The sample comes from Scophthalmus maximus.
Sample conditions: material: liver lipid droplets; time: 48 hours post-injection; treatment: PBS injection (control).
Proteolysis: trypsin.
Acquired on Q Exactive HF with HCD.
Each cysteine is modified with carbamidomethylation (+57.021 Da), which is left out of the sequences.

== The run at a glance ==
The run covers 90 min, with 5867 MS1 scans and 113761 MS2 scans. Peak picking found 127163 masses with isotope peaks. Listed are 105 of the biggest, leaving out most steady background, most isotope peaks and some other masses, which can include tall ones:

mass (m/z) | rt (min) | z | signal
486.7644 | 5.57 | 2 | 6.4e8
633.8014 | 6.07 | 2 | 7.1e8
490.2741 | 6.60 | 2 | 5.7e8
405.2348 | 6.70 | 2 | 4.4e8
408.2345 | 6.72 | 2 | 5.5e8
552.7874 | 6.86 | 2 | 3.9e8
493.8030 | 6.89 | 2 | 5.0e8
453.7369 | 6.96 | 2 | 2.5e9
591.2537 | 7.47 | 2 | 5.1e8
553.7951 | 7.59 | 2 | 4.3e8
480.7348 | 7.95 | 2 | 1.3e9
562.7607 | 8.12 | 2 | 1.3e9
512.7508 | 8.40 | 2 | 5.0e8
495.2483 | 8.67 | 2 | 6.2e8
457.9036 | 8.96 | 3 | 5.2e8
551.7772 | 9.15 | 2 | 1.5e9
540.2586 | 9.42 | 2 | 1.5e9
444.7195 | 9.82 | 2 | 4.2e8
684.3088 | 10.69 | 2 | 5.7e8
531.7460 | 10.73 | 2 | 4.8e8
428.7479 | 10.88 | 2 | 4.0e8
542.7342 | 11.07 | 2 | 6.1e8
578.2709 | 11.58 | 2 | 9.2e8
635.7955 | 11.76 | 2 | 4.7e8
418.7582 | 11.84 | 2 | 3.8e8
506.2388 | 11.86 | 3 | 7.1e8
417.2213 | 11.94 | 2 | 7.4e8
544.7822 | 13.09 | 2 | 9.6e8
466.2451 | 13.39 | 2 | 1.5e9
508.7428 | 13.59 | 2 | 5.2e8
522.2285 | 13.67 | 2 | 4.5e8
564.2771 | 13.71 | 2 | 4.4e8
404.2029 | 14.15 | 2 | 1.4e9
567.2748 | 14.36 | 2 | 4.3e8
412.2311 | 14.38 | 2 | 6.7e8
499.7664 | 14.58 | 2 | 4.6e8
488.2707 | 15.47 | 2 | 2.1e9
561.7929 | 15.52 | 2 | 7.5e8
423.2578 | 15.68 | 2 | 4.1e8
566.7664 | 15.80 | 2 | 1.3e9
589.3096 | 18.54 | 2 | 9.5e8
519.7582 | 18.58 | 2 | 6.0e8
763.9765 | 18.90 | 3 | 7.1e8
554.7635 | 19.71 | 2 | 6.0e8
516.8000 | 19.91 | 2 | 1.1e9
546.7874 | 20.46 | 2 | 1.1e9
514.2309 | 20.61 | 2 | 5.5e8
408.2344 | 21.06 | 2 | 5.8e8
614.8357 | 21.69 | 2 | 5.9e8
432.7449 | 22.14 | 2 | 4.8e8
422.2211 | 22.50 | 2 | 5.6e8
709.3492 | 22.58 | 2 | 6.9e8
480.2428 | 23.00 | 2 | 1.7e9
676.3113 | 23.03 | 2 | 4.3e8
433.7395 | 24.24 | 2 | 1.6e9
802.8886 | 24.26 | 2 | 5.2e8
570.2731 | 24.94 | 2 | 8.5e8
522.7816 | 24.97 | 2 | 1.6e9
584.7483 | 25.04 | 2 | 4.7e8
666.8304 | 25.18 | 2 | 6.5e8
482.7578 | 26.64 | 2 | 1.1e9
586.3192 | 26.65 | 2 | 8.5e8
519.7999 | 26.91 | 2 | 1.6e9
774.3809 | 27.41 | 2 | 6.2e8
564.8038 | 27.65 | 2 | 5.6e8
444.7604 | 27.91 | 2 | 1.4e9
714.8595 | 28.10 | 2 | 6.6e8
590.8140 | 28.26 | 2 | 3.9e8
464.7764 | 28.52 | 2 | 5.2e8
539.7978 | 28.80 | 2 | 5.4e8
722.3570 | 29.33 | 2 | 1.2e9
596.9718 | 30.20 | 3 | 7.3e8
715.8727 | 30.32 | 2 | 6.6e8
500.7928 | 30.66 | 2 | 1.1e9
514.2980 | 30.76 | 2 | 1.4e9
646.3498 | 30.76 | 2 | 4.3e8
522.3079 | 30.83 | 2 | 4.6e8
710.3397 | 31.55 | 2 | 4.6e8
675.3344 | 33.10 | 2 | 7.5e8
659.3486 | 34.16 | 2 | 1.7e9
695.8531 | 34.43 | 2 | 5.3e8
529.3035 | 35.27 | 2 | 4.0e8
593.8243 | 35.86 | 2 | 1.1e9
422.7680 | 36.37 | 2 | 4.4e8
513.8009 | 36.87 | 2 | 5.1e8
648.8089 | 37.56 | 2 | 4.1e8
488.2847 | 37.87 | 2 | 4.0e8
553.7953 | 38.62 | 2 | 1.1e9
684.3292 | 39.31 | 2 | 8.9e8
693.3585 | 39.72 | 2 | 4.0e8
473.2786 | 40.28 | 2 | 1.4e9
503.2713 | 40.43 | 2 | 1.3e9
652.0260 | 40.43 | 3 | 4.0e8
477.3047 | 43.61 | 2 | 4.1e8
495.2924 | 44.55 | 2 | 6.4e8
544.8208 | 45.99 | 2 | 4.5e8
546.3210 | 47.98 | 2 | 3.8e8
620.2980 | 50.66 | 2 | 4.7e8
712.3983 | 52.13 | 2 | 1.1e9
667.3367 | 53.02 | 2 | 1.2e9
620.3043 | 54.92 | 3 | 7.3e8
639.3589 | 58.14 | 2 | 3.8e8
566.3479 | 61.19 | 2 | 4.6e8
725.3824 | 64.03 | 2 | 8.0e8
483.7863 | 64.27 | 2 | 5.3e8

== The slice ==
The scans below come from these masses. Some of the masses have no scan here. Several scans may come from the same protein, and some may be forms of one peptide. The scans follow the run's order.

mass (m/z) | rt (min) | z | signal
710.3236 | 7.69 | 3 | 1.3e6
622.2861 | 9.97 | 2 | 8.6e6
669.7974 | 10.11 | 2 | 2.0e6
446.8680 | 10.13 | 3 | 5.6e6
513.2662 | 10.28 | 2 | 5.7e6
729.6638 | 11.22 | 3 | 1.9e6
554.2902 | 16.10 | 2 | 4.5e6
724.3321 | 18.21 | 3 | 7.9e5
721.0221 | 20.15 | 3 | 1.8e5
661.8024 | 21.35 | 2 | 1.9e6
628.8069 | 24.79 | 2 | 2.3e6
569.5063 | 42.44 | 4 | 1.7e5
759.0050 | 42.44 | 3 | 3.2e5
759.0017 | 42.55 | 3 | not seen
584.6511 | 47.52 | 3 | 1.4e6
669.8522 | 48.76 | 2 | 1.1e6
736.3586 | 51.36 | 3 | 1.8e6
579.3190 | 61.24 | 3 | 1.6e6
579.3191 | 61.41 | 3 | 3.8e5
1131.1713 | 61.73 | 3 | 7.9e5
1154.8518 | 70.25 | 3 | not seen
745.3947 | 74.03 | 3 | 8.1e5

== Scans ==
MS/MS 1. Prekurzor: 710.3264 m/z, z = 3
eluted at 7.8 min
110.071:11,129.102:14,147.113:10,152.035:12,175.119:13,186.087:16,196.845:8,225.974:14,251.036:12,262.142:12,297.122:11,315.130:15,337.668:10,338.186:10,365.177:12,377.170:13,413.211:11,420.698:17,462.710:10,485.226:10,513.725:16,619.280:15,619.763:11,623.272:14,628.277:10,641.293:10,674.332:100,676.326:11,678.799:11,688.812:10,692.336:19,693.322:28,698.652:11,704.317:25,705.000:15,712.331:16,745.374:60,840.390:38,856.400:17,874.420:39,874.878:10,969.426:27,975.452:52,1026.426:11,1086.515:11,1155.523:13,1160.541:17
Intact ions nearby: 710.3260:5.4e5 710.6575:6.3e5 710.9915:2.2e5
Peak labels: imm(H) 110.07, y1-H2O 129.10, y1 147.11, int(GQ) 186.09, y2 262.14, int(QEG-H2O) 297.12, int(QEG) 315.13, y6 2+ 337.67, b3 338.19, y3 377.17, b8 2+ 420.70, b9 2+ 485.23, b10 2+ 513.73, b12-H2O 2+ 619.28, b12-NH3 2+ 619.76, b6-H2O 623.27, b12 2+ 628.28, b6 641.29, y6 674.33, parent-H2O 3+ 704.32, b7 712.33, y7 745.37, b8 840.39, y8-H2O 856.40, y8 874.42, b9 969.43, y9 975.45, y10-NH3 1086.52, y11 1160.54
Candidate sequences:
1. VTHESSAQEGQTEAPSLDDK: 0.99

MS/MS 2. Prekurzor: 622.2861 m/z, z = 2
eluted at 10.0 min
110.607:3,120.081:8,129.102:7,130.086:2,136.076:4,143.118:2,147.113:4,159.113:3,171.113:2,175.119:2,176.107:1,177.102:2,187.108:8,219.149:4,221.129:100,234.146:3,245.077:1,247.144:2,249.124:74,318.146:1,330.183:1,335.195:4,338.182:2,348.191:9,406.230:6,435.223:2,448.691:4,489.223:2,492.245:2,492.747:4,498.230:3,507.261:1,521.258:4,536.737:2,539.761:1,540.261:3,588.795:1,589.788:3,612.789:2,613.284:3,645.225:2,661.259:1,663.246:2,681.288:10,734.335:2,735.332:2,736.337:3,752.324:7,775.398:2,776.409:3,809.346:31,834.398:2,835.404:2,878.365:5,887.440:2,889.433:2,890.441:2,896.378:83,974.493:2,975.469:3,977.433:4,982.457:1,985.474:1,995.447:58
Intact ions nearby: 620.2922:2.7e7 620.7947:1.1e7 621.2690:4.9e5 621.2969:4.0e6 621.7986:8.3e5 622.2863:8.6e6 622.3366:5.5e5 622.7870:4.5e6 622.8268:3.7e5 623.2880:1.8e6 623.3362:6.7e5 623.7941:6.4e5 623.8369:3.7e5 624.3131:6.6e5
Peak labels: imm(F) 120.08, y1-H2O 129.10, y1-NH3 130.09, y1 147.11, int(VS-CO) 159.11, int(VS) 187.11, int(FV-CO) 219.15, a2 221.13, y2 234.15, int(FV) 247.14, b2 249.12, b3-H2O 330.18, y3 335.20, b3 348.19, y4 406.23, b4 435.22, y9 2+ 448.69, y10-H2O 2+ 489.22, b5 492.25, y10 2+ 498.23, y5 521.26, parent-H2O 2+ 613.28, y6 681.29, y7 752.32, y8 809.35, y9-H2O 878.37, y9 896.38, y10-H2O 977.43, y10 995.45
Candidate sequences:
1. TFVSGACDATSK: 0.99

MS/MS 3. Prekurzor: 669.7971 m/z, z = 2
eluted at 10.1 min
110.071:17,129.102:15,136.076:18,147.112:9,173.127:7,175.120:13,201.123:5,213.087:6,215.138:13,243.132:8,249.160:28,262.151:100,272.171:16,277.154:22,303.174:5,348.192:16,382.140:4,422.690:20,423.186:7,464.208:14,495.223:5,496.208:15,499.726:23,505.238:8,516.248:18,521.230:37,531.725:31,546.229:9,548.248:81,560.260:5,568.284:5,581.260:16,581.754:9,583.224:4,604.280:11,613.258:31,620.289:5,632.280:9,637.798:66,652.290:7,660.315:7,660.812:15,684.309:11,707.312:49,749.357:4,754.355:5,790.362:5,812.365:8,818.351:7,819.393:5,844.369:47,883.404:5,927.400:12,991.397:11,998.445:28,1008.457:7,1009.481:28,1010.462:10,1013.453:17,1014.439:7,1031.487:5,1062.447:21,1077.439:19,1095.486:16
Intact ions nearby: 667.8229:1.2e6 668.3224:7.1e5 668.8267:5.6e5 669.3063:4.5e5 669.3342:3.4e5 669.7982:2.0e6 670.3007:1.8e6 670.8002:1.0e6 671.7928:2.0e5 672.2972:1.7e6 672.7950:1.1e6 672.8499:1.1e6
Peak labels: imm(H) 110.07, imm(Y) 136.08, y1 175.12, a2 249.16, y2 262.15, b2 277.15, b3 348.19, int(YAM(+15.99)) 382.14, y7 2+ 422.69, y4 464.21, b4 495.22, y8 2+ 496.21, y9-CH4SO 2+ 499.73, y5 521.23, y9 2+ 531.73, b5-CH4SO 568.28, y10-CH4SO 2+ 581.26, y10 2+ 613.26, b5 632.28, parent-CH4SO 2+ 637.80, y6 707.31, b6 818.35, y7 844.37, y8-CH4SO 927.40, y8 991.40, y9-CH4SO 998.45, b9-CH4SO 1013.45, y9 1062.45, b9 1077.44
Candidate sequences:
1. IYAM(+15.99)HWGSDSR: 0.99

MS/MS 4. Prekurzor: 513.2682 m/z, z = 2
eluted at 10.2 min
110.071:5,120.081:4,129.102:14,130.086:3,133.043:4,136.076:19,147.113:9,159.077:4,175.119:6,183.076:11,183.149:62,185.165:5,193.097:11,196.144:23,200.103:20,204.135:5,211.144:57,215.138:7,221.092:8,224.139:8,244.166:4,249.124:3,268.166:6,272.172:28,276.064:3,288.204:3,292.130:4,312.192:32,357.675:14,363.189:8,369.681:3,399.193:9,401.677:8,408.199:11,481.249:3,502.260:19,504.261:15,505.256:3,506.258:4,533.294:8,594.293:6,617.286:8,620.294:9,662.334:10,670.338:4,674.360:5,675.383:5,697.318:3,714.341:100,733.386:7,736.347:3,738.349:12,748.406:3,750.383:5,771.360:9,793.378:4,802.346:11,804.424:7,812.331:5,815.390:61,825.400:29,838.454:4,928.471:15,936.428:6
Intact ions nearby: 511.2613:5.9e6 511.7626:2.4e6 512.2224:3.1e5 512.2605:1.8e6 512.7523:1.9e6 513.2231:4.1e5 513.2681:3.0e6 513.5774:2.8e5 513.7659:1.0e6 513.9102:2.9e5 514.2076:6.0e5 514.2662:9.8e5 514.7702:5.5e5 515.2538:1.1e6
Peak labels: y1 175.12, a2 183.15, b2 211.14, int(LT) 215.14, y2 272.17, b3 312.19, y6 2+ 357.68, y7-H2O 2+ 399.19, y7 2+ 408.20, y4 502.26, parent-H2O 2+ 504.26, b5-H2O 506.26, y5 617.29, y6-NH3 697.32, y6 714.34, b7-H2O 736.35, y7 815.39, y8 928.47
Candidate sequences:
1. PLTPDTEPR: 0.99

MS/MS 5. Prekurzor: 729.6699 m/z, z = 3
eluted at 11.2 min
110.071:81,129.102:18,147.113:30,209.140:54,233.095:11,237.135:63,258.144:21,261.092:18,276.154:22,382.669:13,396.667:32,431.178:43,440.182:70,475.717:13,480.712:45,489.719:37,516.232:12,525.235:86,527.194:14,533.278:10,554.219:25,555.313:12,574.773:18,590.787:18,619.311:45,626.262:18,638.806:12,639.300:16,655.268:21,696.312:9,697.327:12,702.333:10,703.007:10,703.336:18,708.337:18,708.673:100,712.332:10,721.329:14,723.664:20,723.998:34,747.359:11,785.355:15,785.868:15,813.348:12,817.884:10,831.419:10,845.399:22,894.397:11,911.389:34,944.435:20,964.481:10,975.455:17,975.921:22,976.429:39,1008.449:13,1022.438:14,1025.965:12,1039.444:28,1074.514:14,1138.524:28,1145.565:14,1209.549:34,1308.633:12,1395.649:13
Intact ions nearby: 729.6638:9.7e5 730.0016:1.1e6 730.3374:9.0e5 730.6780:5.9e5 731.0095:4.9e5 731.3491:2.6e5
Peak labels: imm(H) 110.07, y1-H2O 129.10, y1 147.11, a2 209.14, b2 237.14, y2-H2O 258.14, y2 276.15, b7 2+ 396.67, b8-H2O 2+ 431.18, b8 2+ 440.18, b9-H2O 2+ 480.71, b9 2+ 489.72, b10-H2O 2+ 516.23, b10 2+ 525.24, b5 554.22, b11 2+ 574.77, b12 2+ 638.81, b6 655.27, y5 696.31, parent-H2O 3+ 723.66, parent-NH3 3+ 724.00, y7 911.39, y8-CH4SO 975.46, y17 2+ 975.92, y17 2+ isotope 976.43, y8-NH3 1022.44, y8 1039.44, y9-CH4SO 1074.51, y9 1138.52, y10-CH4SO 1145.57, y10 1209.55, y11 1308.63, y12 1395.65
Candidate sequences:
1. HVSDDTHSVAVQSQM(+15.99)SWEK: 0.90

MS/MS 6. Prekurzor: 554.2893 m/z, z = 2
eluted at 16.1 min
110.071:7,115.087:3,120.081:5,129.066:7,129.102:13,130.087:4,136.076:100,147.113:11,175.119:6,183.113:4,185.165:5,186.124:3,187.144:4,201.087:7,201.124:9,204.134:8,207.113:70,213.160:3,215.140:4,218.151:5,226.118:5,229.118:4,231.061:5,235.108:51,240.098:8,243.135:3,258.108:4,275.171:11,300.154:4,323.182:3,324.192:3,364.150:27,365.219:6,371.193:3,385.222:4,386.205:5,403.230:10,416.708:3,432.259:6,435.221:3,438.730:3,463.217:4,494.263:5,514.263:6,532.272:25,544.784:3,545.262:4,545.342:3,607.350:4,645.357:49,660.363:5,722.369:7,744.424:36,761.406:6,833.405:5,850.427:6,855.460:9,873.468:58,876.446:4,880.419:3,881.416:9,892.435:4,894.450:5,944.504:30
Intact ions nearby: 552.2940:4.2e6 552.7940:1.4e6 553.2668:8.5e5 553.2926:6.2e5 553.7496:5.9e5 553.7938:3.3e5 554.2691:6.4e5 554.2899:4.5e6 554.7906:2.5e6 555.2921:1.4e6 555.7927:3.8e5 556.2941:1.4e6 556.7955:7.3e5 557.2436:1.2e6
Peak labels: int(AG) 129.07, y1-H2O 129.10, y1-NH3 130.09, imm(Y) 136.08, y1 147.11, int(VL-CO) 185.17, y2-H2O 186.12, int(AE) 201.09, int(EV-CO) 201.12, y2 204.13, a2 207.11, int(VL) 213.16, int(LE-CO) 215.14, int(EV) 229.12, b2 235.11, int(EQ-H2O) 240.10, int(LE) 243.14, int(EQ) 258.11, y3 275.17, int(AEV) 300.15, y6 2+ 323.18, b3 364.15, int(LEQ) 371.19, y4-H2O 385.22, y4-NH3 386.21, y4 403.23, a4 435.22, b4 463.22, y5-H2O 514.26, y5 532.27, y6 645.36, y7 744.42, b7 833.41, y8-H2O 855.46, y8 873.47, y9 944.50
Candidate sequences:
1. YAEVLEQAGK: 0.99

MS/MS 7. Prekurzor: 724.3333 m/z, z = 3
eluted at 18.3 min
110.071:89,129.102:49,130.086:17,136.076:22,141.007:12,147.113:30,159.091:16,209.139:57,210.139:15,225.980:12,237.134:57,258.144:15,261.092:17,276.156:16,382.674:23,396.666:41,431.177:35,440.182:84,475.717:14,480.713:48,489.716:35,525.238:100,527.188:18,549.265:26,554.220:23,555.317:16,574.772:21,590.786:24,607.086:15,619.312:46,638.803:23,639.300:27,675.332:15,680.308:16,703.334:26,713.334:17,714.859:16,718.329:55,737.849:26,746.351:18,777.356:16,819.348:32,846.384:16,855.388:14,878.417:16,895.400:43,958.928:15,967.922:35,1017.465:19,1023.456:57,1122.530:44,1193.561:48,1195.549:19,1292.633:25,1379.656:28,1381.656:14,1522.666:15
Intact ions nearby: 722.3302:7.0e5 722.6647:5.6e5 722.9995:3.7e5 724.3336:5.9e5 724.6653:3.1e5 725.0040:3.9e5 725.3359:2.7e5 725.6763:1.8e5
Relative to scan 5, this peptide measures about 16.01 Da lighter. Shared peaks include that scan's b7 2+, b8 2+, b9 2+, b10 2+, b11 2+, b12 2+, y1 and y2. Moved by the same mass: that scan's y5 to 680.31, y7 to 895.40, y8 to 1023.46, y9 to 1122.53, y10 to 1193.56.
Peak labels: imm(H) 110.07, y1-H2O 129.10, y1-NH3 130.09, y1 147.11, imm(W) 159.09, a2 209.14, b2 237.13, y2-H2O 258.14, y2 276.16, b7 2+ 396.67, b8-H2O 2+ 431.18, b8 2+ 440.18, b9-H2O 2+ 480.71, b9 2+ 489.72, b10 2+ 525.24, y4 549.27, b5 554.22, b11 2+ 574.77, b12 2+ 638.80, b12 2+ isotope 639.30, y5 680.31, parent-H2O 3+ 718.33, b14 2+ 746.35, b16-H2O 2+ 846.38, b16 2+ 855.39, y7 895.40, y17-H2O 2+ 958.93, y17 2+ 967.92, y18 2+ 1017.47, y8 1023.46, y9 1122.53, y10 1193.56, y11 1292.63, y12 1379.66
Candidate sequences:
1. HVSDDTHSVAVQSQMSWEK: 0.99

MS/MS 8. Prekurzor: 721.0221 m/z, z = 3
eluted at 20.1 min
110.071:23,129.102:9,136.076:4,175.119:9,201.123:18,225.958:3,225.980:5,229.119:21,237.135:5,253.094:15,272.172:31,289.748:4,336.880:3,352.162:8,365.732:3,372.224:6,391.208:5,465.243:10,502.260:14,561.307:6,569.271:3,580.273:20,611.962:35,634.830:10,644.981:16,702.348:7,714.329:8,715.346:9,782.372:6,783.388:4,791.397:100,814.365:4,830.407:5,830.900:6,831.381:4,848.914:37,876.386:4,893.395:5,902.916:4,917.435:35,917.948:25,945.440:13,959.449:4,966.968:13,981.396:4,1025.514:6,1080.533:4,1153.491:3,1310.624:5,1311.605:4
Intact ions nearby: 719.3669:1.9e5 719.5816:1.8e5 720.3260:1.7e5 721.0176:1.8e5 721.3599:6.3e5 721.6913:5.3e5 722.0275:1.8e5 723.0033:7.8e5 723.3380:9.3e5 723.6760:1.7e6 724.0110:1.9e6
Relative to scan 4, this peptide measures about 1135.52 Da heavier. Recurring here: that scan's y1, y2, y4 and y6.
Peak labels: imm(H) 110.07, y1 175.12, a2 201.12, b2 229.12, int(VH) 237.14, int(HD) 253.09, y2 272.17, int(VHD) 352.16, b4 465.24, y4 502.26, b5 580.27, y16 3+ 611.96, y11 2+ 634.83, y17 3+ 644.98, y6 714.33, parent-NH3 3+ 715.35, y14 2+ 791.40, b15 2+ 830.41, y15 2+ 848.91, b8 893.40, y16 2+ 917.44, b17 2+ 945.44, y17 2+ 966.97, y9 1025.51
Candidate sequences:
1. DIVHDPSESRPLTPDTEPR: 0.99

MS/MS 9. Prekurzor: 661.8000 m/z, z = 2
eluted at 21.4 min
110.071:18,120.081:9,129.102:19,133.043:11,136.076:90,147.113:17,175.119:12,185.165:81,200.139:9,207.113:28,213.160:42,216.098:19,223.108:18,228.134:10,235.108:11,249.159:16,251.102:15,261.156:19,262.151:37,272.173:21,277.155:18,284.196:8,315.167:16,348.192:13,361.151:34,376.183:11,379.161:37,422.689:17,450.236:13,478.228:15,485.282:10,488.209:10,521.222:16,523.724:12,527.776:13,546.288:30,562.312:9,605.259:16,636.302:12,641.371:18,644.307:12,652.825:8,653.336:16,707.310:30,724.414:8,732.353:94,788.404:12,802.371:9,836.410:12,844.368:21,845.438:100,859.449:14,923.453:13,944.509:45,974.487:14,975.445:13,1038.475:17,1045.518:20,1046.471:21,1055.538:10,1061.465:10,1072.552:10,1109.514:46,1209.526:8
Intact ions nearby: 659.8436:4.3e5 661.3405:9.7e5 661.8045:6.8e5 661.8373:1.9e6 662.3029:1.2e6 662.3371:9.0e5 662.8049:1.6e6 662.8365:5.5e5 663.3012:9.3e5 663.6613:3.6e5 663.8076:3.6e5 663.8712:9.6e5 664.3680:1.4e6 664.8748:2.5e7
Against scan 3, this peptide measures about 15.99 Da lighter. Recurring here: scan 3's b2, b3, y1, y2, y6, y7 and y7 2+. Moved by the same mass, divided by the ion's charge: scan 3's b6 to 802.37, y8 2+ to 488.21, y9 2+ to 523.72, y10 2+ to 605.26.
Peak labels: imm(H) 110.07, imm(Y) 136.08, y1 175.12, a2 249.16, y2 262.15, b2 277.16, b3 348.19, y7 2+ 422.69, y8 2+ 488.21, y9 2+ 523.72, y10 2+ 605.26, y6 707.31, b6 802.37, y7 844.37
Candidate sequences:
1. IYAMHWGSDSR: 0.99

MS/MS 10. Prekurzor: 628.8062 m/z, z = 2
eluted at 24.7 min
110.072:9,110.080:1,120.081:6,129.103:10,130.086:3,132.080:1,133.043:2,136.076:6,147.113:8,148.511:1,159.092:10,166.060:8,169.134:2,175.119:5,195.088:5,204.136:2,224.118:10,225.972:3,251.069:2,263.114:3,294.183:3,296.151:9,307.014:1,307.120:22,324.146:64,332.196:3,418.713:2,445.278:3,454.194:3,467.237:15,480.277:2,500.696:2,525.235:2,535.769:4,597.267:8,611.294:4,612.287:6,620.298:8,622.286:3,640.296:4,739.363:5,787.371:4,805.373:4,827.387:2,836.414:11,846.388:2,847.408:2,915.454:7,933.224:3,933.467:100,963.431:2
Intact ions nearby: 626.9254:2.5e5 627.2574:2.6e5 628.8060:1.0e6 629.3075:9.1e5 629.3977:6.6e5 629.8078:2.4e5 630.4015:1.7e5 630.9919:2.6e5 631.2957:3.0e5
Peak labels: imm(H) 110.07, imm(F) 120.08, y1-H2O 129.10, y1-NH3 130.09, y1 147.11, imm(W) 159.09, y2 294.18, a2 296.15, b2 324.15, y8 2+ 418.71, int(PPGSD) 454.19, y9 2+ 467.24, y4 480.28, y10 2+ 535.77, parent-NH3 2+ 620.30, y7 739.36, y8 836.41, y9-H2O 915.45, y9 933.47, b9 963.43
Candidate sequences:
1. WHPPGSDSVFK: 0.99

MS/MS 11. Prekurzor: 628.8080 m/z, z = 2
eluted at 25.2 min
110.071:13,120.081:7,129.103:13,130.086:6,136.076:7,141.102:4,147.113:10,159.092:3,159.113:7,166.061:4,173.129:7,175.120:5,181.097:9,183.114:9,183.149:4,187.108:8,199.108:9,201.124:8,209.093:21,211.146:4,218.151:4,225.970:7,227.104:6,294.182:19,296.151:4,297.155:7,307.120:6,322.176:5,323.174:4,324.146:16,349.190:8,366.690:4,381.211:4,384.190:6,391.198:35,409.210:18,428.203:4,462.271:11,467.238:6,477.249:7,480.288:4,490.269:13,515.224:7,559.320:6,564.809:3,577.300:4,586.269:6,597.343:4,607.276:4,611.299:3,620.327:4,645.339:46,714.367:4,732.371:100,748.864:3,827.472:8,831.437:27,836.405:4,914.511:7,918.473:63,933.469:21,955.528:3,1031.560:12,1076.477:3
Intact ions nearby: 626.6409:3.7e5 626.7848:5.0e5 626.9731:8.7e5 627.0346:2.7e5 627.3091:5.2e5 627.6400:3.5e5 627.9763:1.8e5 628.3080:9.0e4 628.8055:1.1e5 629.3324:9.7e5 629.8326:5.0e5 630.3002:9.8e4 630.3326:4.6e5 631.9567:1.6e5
The same precursor as scan 10. The peaks in common include scan 10's b2, y1, y2, y9 and y9 2+.
Peak labels: imm(H) 110.07, imm(F) 120.08, y1-H2O 129.10, y1-NH3 130.09, y1 147.11, imm(W) 159.09, y2 294.18, a2 296.15, b2 324.15, y4-H2O 462.27, y9 2+ 467.24, y5-H2O 577.30, y9 933.47
Candidate sequences:
1. WHPPGSDSVFK: 0.99

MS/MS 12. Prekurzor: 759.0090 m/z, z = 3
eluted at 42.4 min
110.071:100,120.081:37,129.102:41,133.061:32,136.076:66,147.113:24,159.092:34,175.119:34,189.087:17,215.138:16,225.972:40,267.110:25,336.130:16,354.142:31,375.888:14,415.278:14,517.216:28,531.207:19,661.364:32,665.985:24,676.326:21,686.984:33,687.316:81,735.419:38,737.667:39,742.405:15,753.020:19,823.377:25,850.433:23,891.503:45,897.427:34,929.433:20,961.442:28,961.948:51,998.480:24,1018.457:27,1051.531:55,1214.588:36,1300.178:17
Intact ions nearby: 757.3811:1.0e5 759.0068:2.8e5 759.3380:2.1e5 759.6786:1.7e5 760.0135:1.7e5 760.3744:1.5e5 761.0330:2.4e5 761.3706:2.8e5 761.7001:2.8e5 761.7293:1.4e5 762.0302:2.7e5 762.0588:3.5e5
Peak labels: imm(H) 110.07, imm(F) 120.08, imm(Y) 136.08, y1 175.12, a2 189.09, int(EH) 267.11, b3-H2O 336.13, b3 354.14, b8 2+ 531.21, y11 2+ 676.33, y16 3+ 686.98, y6 735.42, parent-CH4SO 3+ 737.67, y13 2+ 823.38, y8 891.50, y15-CH4SO 2+ 929.43, y15 2+ 961.44, y15 2+ isotope 961.95, y9 1051.53, y10 1214.59
Candidate sequences:
1. SEHEFM(+15.99)FHYCGVYLNAVR: 0.90

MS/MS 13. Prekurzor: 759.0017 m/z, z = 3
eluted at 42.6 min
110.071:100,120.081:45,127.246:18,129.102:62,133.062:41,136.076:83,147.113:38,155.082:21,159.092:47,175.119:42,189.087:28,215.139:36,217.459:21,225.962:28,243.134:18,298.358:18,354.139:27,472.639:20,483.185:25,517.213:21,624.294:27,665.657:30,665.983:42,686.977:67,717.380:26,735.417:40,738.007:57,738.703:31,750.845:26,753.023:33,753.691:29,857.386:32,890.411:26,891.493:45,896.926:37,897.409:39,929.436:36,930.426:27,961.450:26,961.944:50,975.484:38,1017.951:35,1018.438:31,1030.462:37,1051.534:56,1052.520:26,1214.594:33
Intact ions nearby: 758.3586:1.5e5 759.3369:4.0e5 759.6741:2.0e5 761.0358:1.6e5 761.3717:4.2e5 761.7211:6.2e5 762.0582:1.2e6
The same precursor as scan 12 and at about the same time. Recurring here: that scan's b3, y1, y6, y8, y9, y10, y15 2+ and y16 3+.
Peak labels: imm(H) 110.07, imm(F) 120.08, imm(Y) 136.08, y1 175.12, a2 189.09, b3 354.14, b4 483.19, y16 3+ 686.98, y6 735.42, y8 891.49, y14 2+ 896.93, y15-CH4SO 2+ 929.44, y15 2+ 961.45, y15 2+ isotope 961.94, y9 1051.53, y10 1214.59
Candidate sequences:
1. SEHEFM(+15.99)FHYCGVYLNAVR: 0.90

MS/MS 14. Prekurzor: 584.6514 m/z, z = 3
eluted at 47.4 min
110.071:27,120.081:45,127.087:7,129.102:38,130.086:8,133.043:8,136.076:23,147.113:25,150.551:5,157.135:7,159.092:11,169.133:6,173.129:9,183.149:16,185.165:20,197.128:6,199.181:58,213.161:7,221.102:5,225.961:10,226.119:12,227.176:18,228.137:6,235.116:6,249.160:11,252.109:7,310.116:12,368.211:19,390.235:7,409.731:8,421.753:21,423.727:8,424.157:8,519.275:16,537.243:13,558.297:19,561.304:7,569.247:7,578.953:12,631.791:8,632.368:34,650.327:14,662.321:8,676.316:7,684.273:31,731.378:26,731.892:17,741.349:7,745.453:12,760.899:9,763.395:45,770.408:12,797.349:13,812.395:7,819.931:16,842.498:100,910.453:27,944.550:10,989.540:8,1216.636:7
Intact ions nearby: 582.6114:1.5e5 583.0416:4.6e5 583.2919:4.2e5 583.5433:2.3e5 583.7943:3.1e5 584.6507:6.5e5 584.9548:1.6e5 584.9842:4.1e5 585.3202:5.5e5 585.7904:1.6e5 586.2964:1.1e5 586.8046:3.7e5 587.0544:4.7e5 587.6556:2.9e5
Peak labels: imm(H) 110.07, y1-H2O 129.10, y1-NH3 130.09, y1 147.11, a2 199.18, b2 227.18, int(NL) 228.14, int(HN) 252.11, int(DGH) 310.12, y4 390.24, y8 2+ 421.75, int(DGHN) 424.16, y5 519.28, y6 632.37, b6 650.33, y7 745.45, y15 2+ 819.93, y8 842.50, b8 910.45, y9 989.54, b11-NH3 1216.64
Candidate sequences:
1. LLDGHNLM(+15.99)PLLEGSVK: 0.99

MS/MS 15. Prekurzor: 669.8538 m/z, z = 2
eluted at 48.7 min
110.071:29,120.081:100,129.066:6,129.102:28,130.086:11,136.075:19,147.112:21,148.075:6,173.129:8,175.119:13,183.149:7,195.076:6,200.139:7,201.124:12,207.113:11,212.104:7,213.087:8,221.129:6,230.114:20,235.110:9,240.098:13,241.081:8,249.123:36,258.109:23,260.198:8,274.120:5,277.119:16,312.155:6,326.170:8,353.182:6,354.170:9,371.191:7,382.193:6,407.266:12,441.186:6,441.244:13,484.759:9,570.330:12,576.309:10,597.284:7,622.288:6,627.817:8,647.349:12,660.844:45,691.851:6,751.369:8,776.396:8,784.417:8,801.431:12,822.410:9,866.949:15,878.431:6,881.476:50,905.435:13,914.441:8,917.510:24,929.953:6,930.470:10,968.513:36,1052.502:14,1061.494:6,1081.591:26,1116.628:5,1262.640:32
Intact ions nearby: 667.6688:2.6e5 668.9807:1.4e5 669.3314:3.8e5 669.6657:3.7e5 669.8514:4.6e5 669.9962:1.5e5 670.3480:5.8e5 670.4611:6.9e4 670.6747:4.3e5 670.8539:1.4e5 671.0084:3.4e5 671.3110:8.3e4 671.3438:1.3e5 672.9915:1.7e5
Peak labels: imm(F) 120.08, y1-H2O 129.10, y1-NH3 130.09, imm(Y) 136.08, y1 147.11, int(IS-CO) 173.13, int(IS) 201.12, int(PD) 213.09, a2 230.11, b2-H2O 240.10, b2-NH3 241.08, b2 258.11, y2 260.20, int(PDV) 312.16, b3-H2O 353.18, b3-NH3 354.17, b3 371.19, y3 407.27, y7 2+ 441.24, y8 2+ 484.76, y4 570.33, int(PDVYF) 622.29, parent-H2O 2+ 660.84, b7-H2O 751.37, y6 784.42, y7 881.48, y8 968.51, b9-H2O 1061.49, y9 1081.59
Candidate sequences:
1. QEISPDVYFIK: 0.99
Likely interfering peptide: FSQMLHPIFEEASNTVR (3+, m/z 669.33): y1 175.12, b2 235.11, y5 576.31, y6 647.35, y8 905.44, y9 1052.50, y11 1262.64

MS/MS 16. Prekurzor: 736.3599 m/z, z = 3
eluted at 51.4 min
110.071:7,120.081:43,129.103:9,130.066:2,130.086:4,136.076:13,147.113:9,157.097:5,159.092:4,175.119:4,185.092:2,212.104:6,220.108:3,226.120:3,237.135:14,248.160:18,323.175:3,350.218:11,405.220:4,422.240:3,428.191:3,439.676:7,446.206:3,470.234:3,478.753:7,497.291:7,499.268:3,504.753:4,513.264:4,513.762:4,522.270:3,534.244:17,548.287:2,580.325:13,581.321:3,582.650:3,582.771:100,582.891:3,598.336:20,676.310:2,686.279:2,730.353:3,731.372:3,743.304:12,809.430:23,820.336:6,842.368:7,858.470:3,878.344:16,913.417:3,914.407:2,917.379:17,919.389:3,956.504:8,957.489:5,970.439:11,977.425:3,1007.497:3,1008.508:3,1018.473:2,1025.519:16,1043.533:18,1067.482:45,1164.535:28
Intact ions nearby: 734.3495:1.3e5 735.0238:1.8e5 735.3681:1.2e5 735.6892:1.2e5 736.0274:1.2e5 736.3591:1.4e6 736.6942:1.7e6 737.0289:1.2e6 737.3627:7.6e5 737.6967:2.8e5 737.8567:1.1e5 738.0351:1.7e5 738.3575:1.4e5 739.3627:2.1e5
Peak labels: imm(H) 110.07, imm(F) 120.08, y1-H2O 129.10, y1-NH3 130.09, imm(Y) 136.08, y1 147.11, int(VG) 157.10, int(SP) 185.09, int(PN) 212.10, int(PGA) 226.12, b2 237.14, y2 248.16, b3 350.22, b7 2+ 405.22, int(PPGAV) 422.24, int(PNFS) 446.21, b8-NH3 2+ 470.23, b8 2+ 478.75, b4 497.29, int(HLFT) 499.27, b9-H2O 2+ 513.26, b9-NH3 2+ 513.76, b9 2+ 522.27, y10 2+ 534.24, b5-H2O 580.33, y11 2+ 582.77, b5 598.34, y5 686.28, parent-H2O 3+ 730.35, y6 743.30, b7 809.43, y7 842.37, y8 913.42, b8 956.50, y9 970.44, b9-H2O 1025.52, b9 1043.53, y10 1067.48, y11 1164.54
Candidate sequences:
1. VHLFTPNFSPPGAVGCYDTK: 0.99

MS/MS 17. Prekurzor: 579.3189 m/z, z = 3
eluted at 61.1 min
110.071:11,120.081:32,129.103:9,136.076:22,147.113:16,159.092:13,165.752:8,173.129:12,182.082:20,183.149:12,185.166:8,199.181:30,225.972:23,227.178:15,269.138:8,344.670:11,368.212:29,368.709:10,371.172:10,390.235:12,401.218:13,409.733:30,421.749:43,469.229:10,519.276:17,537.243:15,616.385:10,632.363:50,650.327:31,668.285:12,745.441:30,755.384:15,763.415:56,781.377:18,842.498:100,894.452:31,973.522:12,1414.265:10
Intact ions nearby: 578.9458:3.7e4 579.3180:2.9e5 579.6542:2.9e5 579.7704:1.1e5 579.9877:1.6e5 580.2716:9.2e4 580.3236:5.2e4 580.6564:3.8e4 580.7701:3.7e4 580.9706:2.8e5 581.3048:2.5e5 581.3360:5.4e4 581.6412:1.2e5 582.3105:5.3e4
Relative to scan 14, the neutral mass is about 16.00 Da lighter. Shared peaks include that scan's b6, y1, y4, y5, y6, y7, y8 and y8 2+. Moved by the same mass: that scan's b8 to 894.45, y9 to 973.52.
Peak labels: imm(H) 110.07, y1-H2O 129.10, y1 147.11, a2 199.18, b2 227.18, y4 390.24, y8 2+ 421.75, y5 519.28, y6 632.36, b6 650.33, y7 745.44, y14 2+ 755.38, b7 763.42, y8 842.50, b8 894.45, y9 973.52
Candidate sequences:
1. LLDGHNLMPLLEGSVK: 0.99

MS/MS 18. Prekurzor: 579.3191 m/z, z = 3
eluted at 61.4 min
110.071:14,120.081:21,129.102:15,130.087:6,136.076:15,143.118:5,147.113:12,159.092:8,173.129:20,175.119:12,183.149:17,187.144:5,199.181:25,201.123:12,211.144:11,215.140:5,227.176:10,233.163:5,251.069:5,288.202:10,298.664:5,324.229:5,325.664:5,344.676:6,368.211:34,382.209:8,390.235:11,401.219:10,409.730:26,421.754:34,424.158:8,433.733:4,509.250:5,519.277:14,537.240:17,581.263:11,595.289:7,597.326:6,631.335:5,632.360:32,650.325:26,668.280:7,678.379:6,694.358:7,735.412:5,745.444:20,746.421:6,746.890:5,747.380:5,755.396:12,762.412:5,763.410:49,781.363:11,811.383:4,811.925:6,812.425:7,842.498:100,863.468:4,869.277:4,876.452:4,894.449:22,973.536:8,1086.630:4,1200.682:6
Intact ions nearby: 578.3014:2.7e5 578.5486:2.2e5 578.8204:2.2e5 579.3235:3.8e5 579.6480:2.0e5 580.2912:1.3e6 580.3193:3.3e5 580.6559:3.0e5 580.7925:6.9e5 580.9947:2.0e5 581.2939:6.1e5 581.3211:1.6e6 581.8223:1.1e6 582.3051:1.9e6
The same precursor as scan 17 and at about the same time. The peaks in common include scan 17's y4, y5, y6, y7, y8, y8 2+, y9 and y14 2+.
Peak labels: imm(H) 110.07, y1-H2O 129.10, y1-NH3 130.09, y1 147.11, int(PL-CO) 183.15, a2 199.18, int(PL) 211.14, b2 227.18, int(PLL) 324.23, b6 2+ 325.66, b7 2+ 382.21, y4 390.24, y8 2+ 421.75, int(DGHN) 424.16, y5 519.28, int(PLLEGS) 597.33, y6 632.36, b6 650.33, a7 735.41, y7 745.44, y14 2+ 755.40, b7 763.41, y15 2+ 811.93, y15 2+ isotope 812.43, y8 842.50, b8 894.45, y9 973.54, y10 1086.63
Candidate sequences:
1. LLDGHNLMPLLEGSVK: 0.99

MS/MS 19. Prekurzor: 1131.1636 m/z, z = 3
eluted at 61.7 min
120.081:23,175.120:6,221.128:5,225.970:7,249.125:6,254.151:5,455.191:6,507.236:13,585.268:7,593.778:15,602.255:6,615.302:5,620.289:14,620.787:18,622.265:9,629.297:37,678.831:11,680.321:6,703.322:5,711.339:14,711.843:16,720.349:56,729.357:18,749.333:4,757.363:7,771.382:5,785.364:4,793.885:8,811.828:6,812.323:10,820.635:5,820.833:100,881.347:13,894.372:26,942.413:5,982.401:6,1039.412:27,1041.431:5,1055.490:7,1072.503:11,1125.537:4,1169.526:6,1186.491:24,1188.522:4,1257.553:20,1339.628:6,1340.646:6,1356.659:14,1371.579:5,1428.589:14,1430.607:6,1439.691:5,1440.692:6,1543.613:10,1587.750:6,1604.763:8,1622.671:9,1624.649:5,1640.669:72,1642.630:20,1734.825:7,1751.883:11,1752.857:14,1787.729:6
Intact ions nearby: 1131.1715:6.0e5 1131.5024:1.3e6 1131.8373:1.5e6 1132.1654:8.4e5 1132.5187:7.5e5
Peak labels: imm(F) 120.08, y1 175.12, int(FT-CO) 221.13, int(FT) 249.13, int(PN(+0.98)GNA) 455.19, y4 507.24, b11-NH3 2+ 585.27, b11 2+ 593.78, int(PN(+0.98)GNAF) 602.26, b12-H2O 2+ 620.29, b12-NH3 2+ 620.79, y5 622.27, b12 2+ 629.30, b13 2+ 678.83, b14-H2O 2+ 720.35, b14 2+ 729.36, b7 757.36, b15-H2O 2+ 793.89, y16-H2O 2+ 811.83, y16-NH3 2+ 812.32, y16 2+ 820.83, y8 881.35, y17 2+ 894.37, b9-NH3 942.41, y9 982.40, y10 1039.41, b10-NH3 1055.49, b10 1072.50, b11-NH3 1169.53, y11 1186.49, b13-NH3 1339.63, b13 1356.66, y13 1371.58, y14 1428.59, b14-H2O 1439.69, b14-NH3 1440.69, y15 1543.61, b15-NH3 1587.75, b15 1604.76, y16-H2O 1622.67, y16 1640.67, b16-NH3 1734.83, y17 1787.73
Candidate sequences:
1. QSFTGHVSDINAVTFFPN(+0.98)GNAFGTGSDDATCR: 0.90

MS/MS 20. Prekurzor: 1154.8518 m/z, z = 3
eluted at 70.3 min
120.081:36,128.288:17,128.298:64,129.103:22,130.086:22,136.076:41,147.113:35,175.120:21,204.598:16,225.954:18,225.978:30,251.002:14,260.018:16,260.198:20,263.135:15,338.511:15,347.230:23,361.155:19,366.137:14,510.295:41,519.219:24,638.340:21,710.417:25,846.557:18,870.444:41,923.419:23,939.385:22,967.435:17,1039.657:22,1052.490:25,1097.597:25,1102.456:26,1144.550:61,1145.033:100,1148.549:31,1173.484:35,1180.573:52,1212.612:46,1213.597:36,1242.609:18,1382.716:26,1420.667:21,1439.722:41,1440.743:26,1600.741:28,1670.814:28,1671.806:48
Peak labels: y1-H2O 129.10, y1-NH3 130.09, imm(Y) 136.08, y1 147.11, y2 260.20, y3 347.23, b3 361.16, y4 510.30, y6 710.42, y7 870.44, b8 939.39, y19 2+ 1052.49, y9 1097.60, b9 1102.46, y21 2+ 1144.55, b10 1173.48, y10 1212.61, y12 1382.72, y13 1439.72, y15 1670.81, y15 isotope 1671.81
Candidate sequences:
1. SSWVM(+15.99)TCAYAPSGNYVACGGLDNICSIYSLK via the M+2 peak: 0.85

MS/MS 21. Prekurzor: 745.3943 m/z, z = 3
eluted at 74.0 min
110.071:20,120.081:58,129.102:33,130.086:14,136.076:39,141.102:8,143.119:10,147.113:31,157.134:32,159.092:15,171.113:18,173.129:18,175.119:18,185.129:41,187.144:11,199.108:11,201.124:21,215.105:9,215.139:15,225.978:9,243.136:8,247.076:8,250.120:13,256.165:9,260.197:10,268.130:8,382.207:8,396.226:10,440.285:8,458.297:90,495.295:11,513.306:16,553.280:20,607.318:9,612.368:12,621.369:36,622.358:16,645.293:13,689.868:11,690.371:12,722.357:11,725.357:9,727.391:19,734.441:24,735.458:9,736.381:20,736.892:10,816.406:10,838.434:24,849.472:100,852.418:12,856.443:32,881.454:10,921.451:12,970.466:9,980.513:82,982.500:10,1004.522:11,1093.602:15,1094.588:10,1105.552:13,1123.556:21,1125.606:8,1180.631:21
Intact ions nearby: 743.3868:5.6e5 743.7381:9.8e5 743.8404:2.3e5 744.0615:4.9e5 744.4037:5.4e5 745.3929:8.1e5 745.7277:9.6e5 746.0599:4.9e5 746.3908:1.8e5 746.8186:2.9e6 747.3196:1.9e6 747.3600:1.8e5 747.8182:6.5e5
Peak labels: y1-H2O 129.10, y1-NH3 130.09, imm(Y) 136.08, y1 147.11, a2 157.13, int(PT-CO) 171.11, int(TV-CO) 173.13, b2 185.13, int(TL-CO) 187.14, int(PT) 199.11, int(TV) 201.12, int(VD) 215.11, int(TL) 215.14, int(MD) 247.08, b3 256.17, y2 260.20, b5-H2O 396.23, y4-H2O 440.29, y4 458.30, b6-H2O 495.30, b6 513.31, b7 612.37, y5 621.37, int(PTSLMD) 645.29, y12 2+ 689.87, y12 2+ isotope 690.37, b8 727.39, y6 734.44, b9-H2O 838.43, y7 849.47, b9 856.44, y8 980.51, y9 1093.60, b12-H2O 1123.56, y10 1180.63
Candidate sequences:
1. LAAGTVVDEPTSLMDLYPTLK: 0.99

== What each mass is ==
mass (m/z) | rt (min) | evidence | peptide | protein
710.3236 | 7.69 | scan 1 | VTHESSAQEGQTEAPSLDDK | UCHL3
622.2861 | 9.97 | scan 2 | TFVSGACDATSK | Uncharacterized protein (A0A6A4T732)
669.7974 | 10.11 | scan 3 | IYAM(+15.99)HWGSDSR | Uncharacterized protein (A0A6A4T732)
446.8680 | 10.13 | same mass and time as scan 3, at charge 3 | IYAM(+15.99)HWGSDSR | Uncharacterized protein (A0A6A4T732)
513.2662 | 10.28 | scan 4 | PLTPDTEPR | PX domain-containing protein (A0A6A4S6P2)
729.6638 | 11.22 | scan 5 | HVSDDTHSVAVQSQM(+15.99)SWEK | PX domain-containing protein (A0A6A4S6P2)
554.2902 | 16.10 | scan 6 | YAEVLEQAGK | PX domain-containing protein (A0A6A4S6P2)
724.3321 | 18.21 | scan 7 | HVSDDTHSVAVQSQMSWEK | PX domain-containing protein (A0A6A4S6P2)
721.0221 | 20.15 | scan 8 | DIVHDPSESRPLTPDTEPR | PX domain-containing protein (A0A6A4S6P2)
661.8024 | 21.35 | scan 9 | IYAMHWGSDSR | Uncharacterized protein (A0A6A4T732)
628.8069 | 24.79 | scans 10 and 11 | WHPPGSDSVFK | PX domain-containing protein (A0A6A4S6P2)
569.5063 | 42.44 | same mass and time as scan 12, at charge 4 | SEHEFM(+15.99)FHYCGVYLNAVR | PX domain-containing protein (A0A6A4S6P2)
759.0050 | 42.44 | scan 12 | SEHEFM(+15.99)FHYCGVYLNAVR | PX domain-containing protein (A0A6A4S6P2)
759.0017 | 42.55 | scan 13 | SEHEFM(+15.99)FHYCGVYLNAVR | PX domain-containing protein (A0A6A4S6P2)
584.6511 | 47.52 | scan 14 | LLDGHNLM(+15.99)PLLEGSVK | PX domain-containing protein (A0A6A4S6P2)
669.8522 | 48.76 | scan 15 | QEISPDVYFIK | UCHL3
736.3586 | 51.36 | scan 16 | VHLFTPNFSPPGAVGCYDTK | PX domain-containing protein (A0A6A4S6P2)
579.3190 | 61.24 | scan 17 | LLDGHNLMPLLEGSVK | PX domain-containing protein (A0A6A4S6P2)
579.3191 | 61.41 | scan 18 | LLDGHNLMPLLEGSVK | PX domain-containing protein (A0A6A4S6P2)
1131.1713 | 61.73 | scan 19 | QSFTGHVSDINAVTFFPN(+0.98)GNAFGTGSDDATCR | Uncharacterized protein (A0A6A4T732)
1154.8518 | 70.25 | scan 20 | SSWVM(+15.99)TCAYAPSGNYVACGGLDNICSIYSLK via the M+2 peak | Uncharacterized protein (A0A6A4T732)
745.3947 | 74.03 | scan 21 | LAAGTVVDEPTSLMDLYPTLK | PX domain-containing protein (A0A6A4S6P2)

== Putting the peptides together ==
- Scans 1 and 15: 2 peptides of Ubiquitin carboxyl-terminal hydrolase (UCHL3, A0A8D3EB86). These scans cover residues 80-90 and 148-167 of its 234 residues.
- Scans 2, 3, 9, 19 and 20: 4 peptides of Uncharacterized protein (F2P81_005619, A0A6A4T732). These scans cover residues 101-111, 140-170, 241-252 and 263-294 of its 383 residues.
- Scans 4, 5, 6, 7, 8, 10, 11, 12, 13, 14, 16, 17, 18 and 21: 9 peptides of PX domain-containing protein (F2P81_020971, A0A6A4S6P2). These scans cover residues 997-1017, 1028-1043, 1045-1093, 1112-1140 and 1153-1171 of its 1197 residues.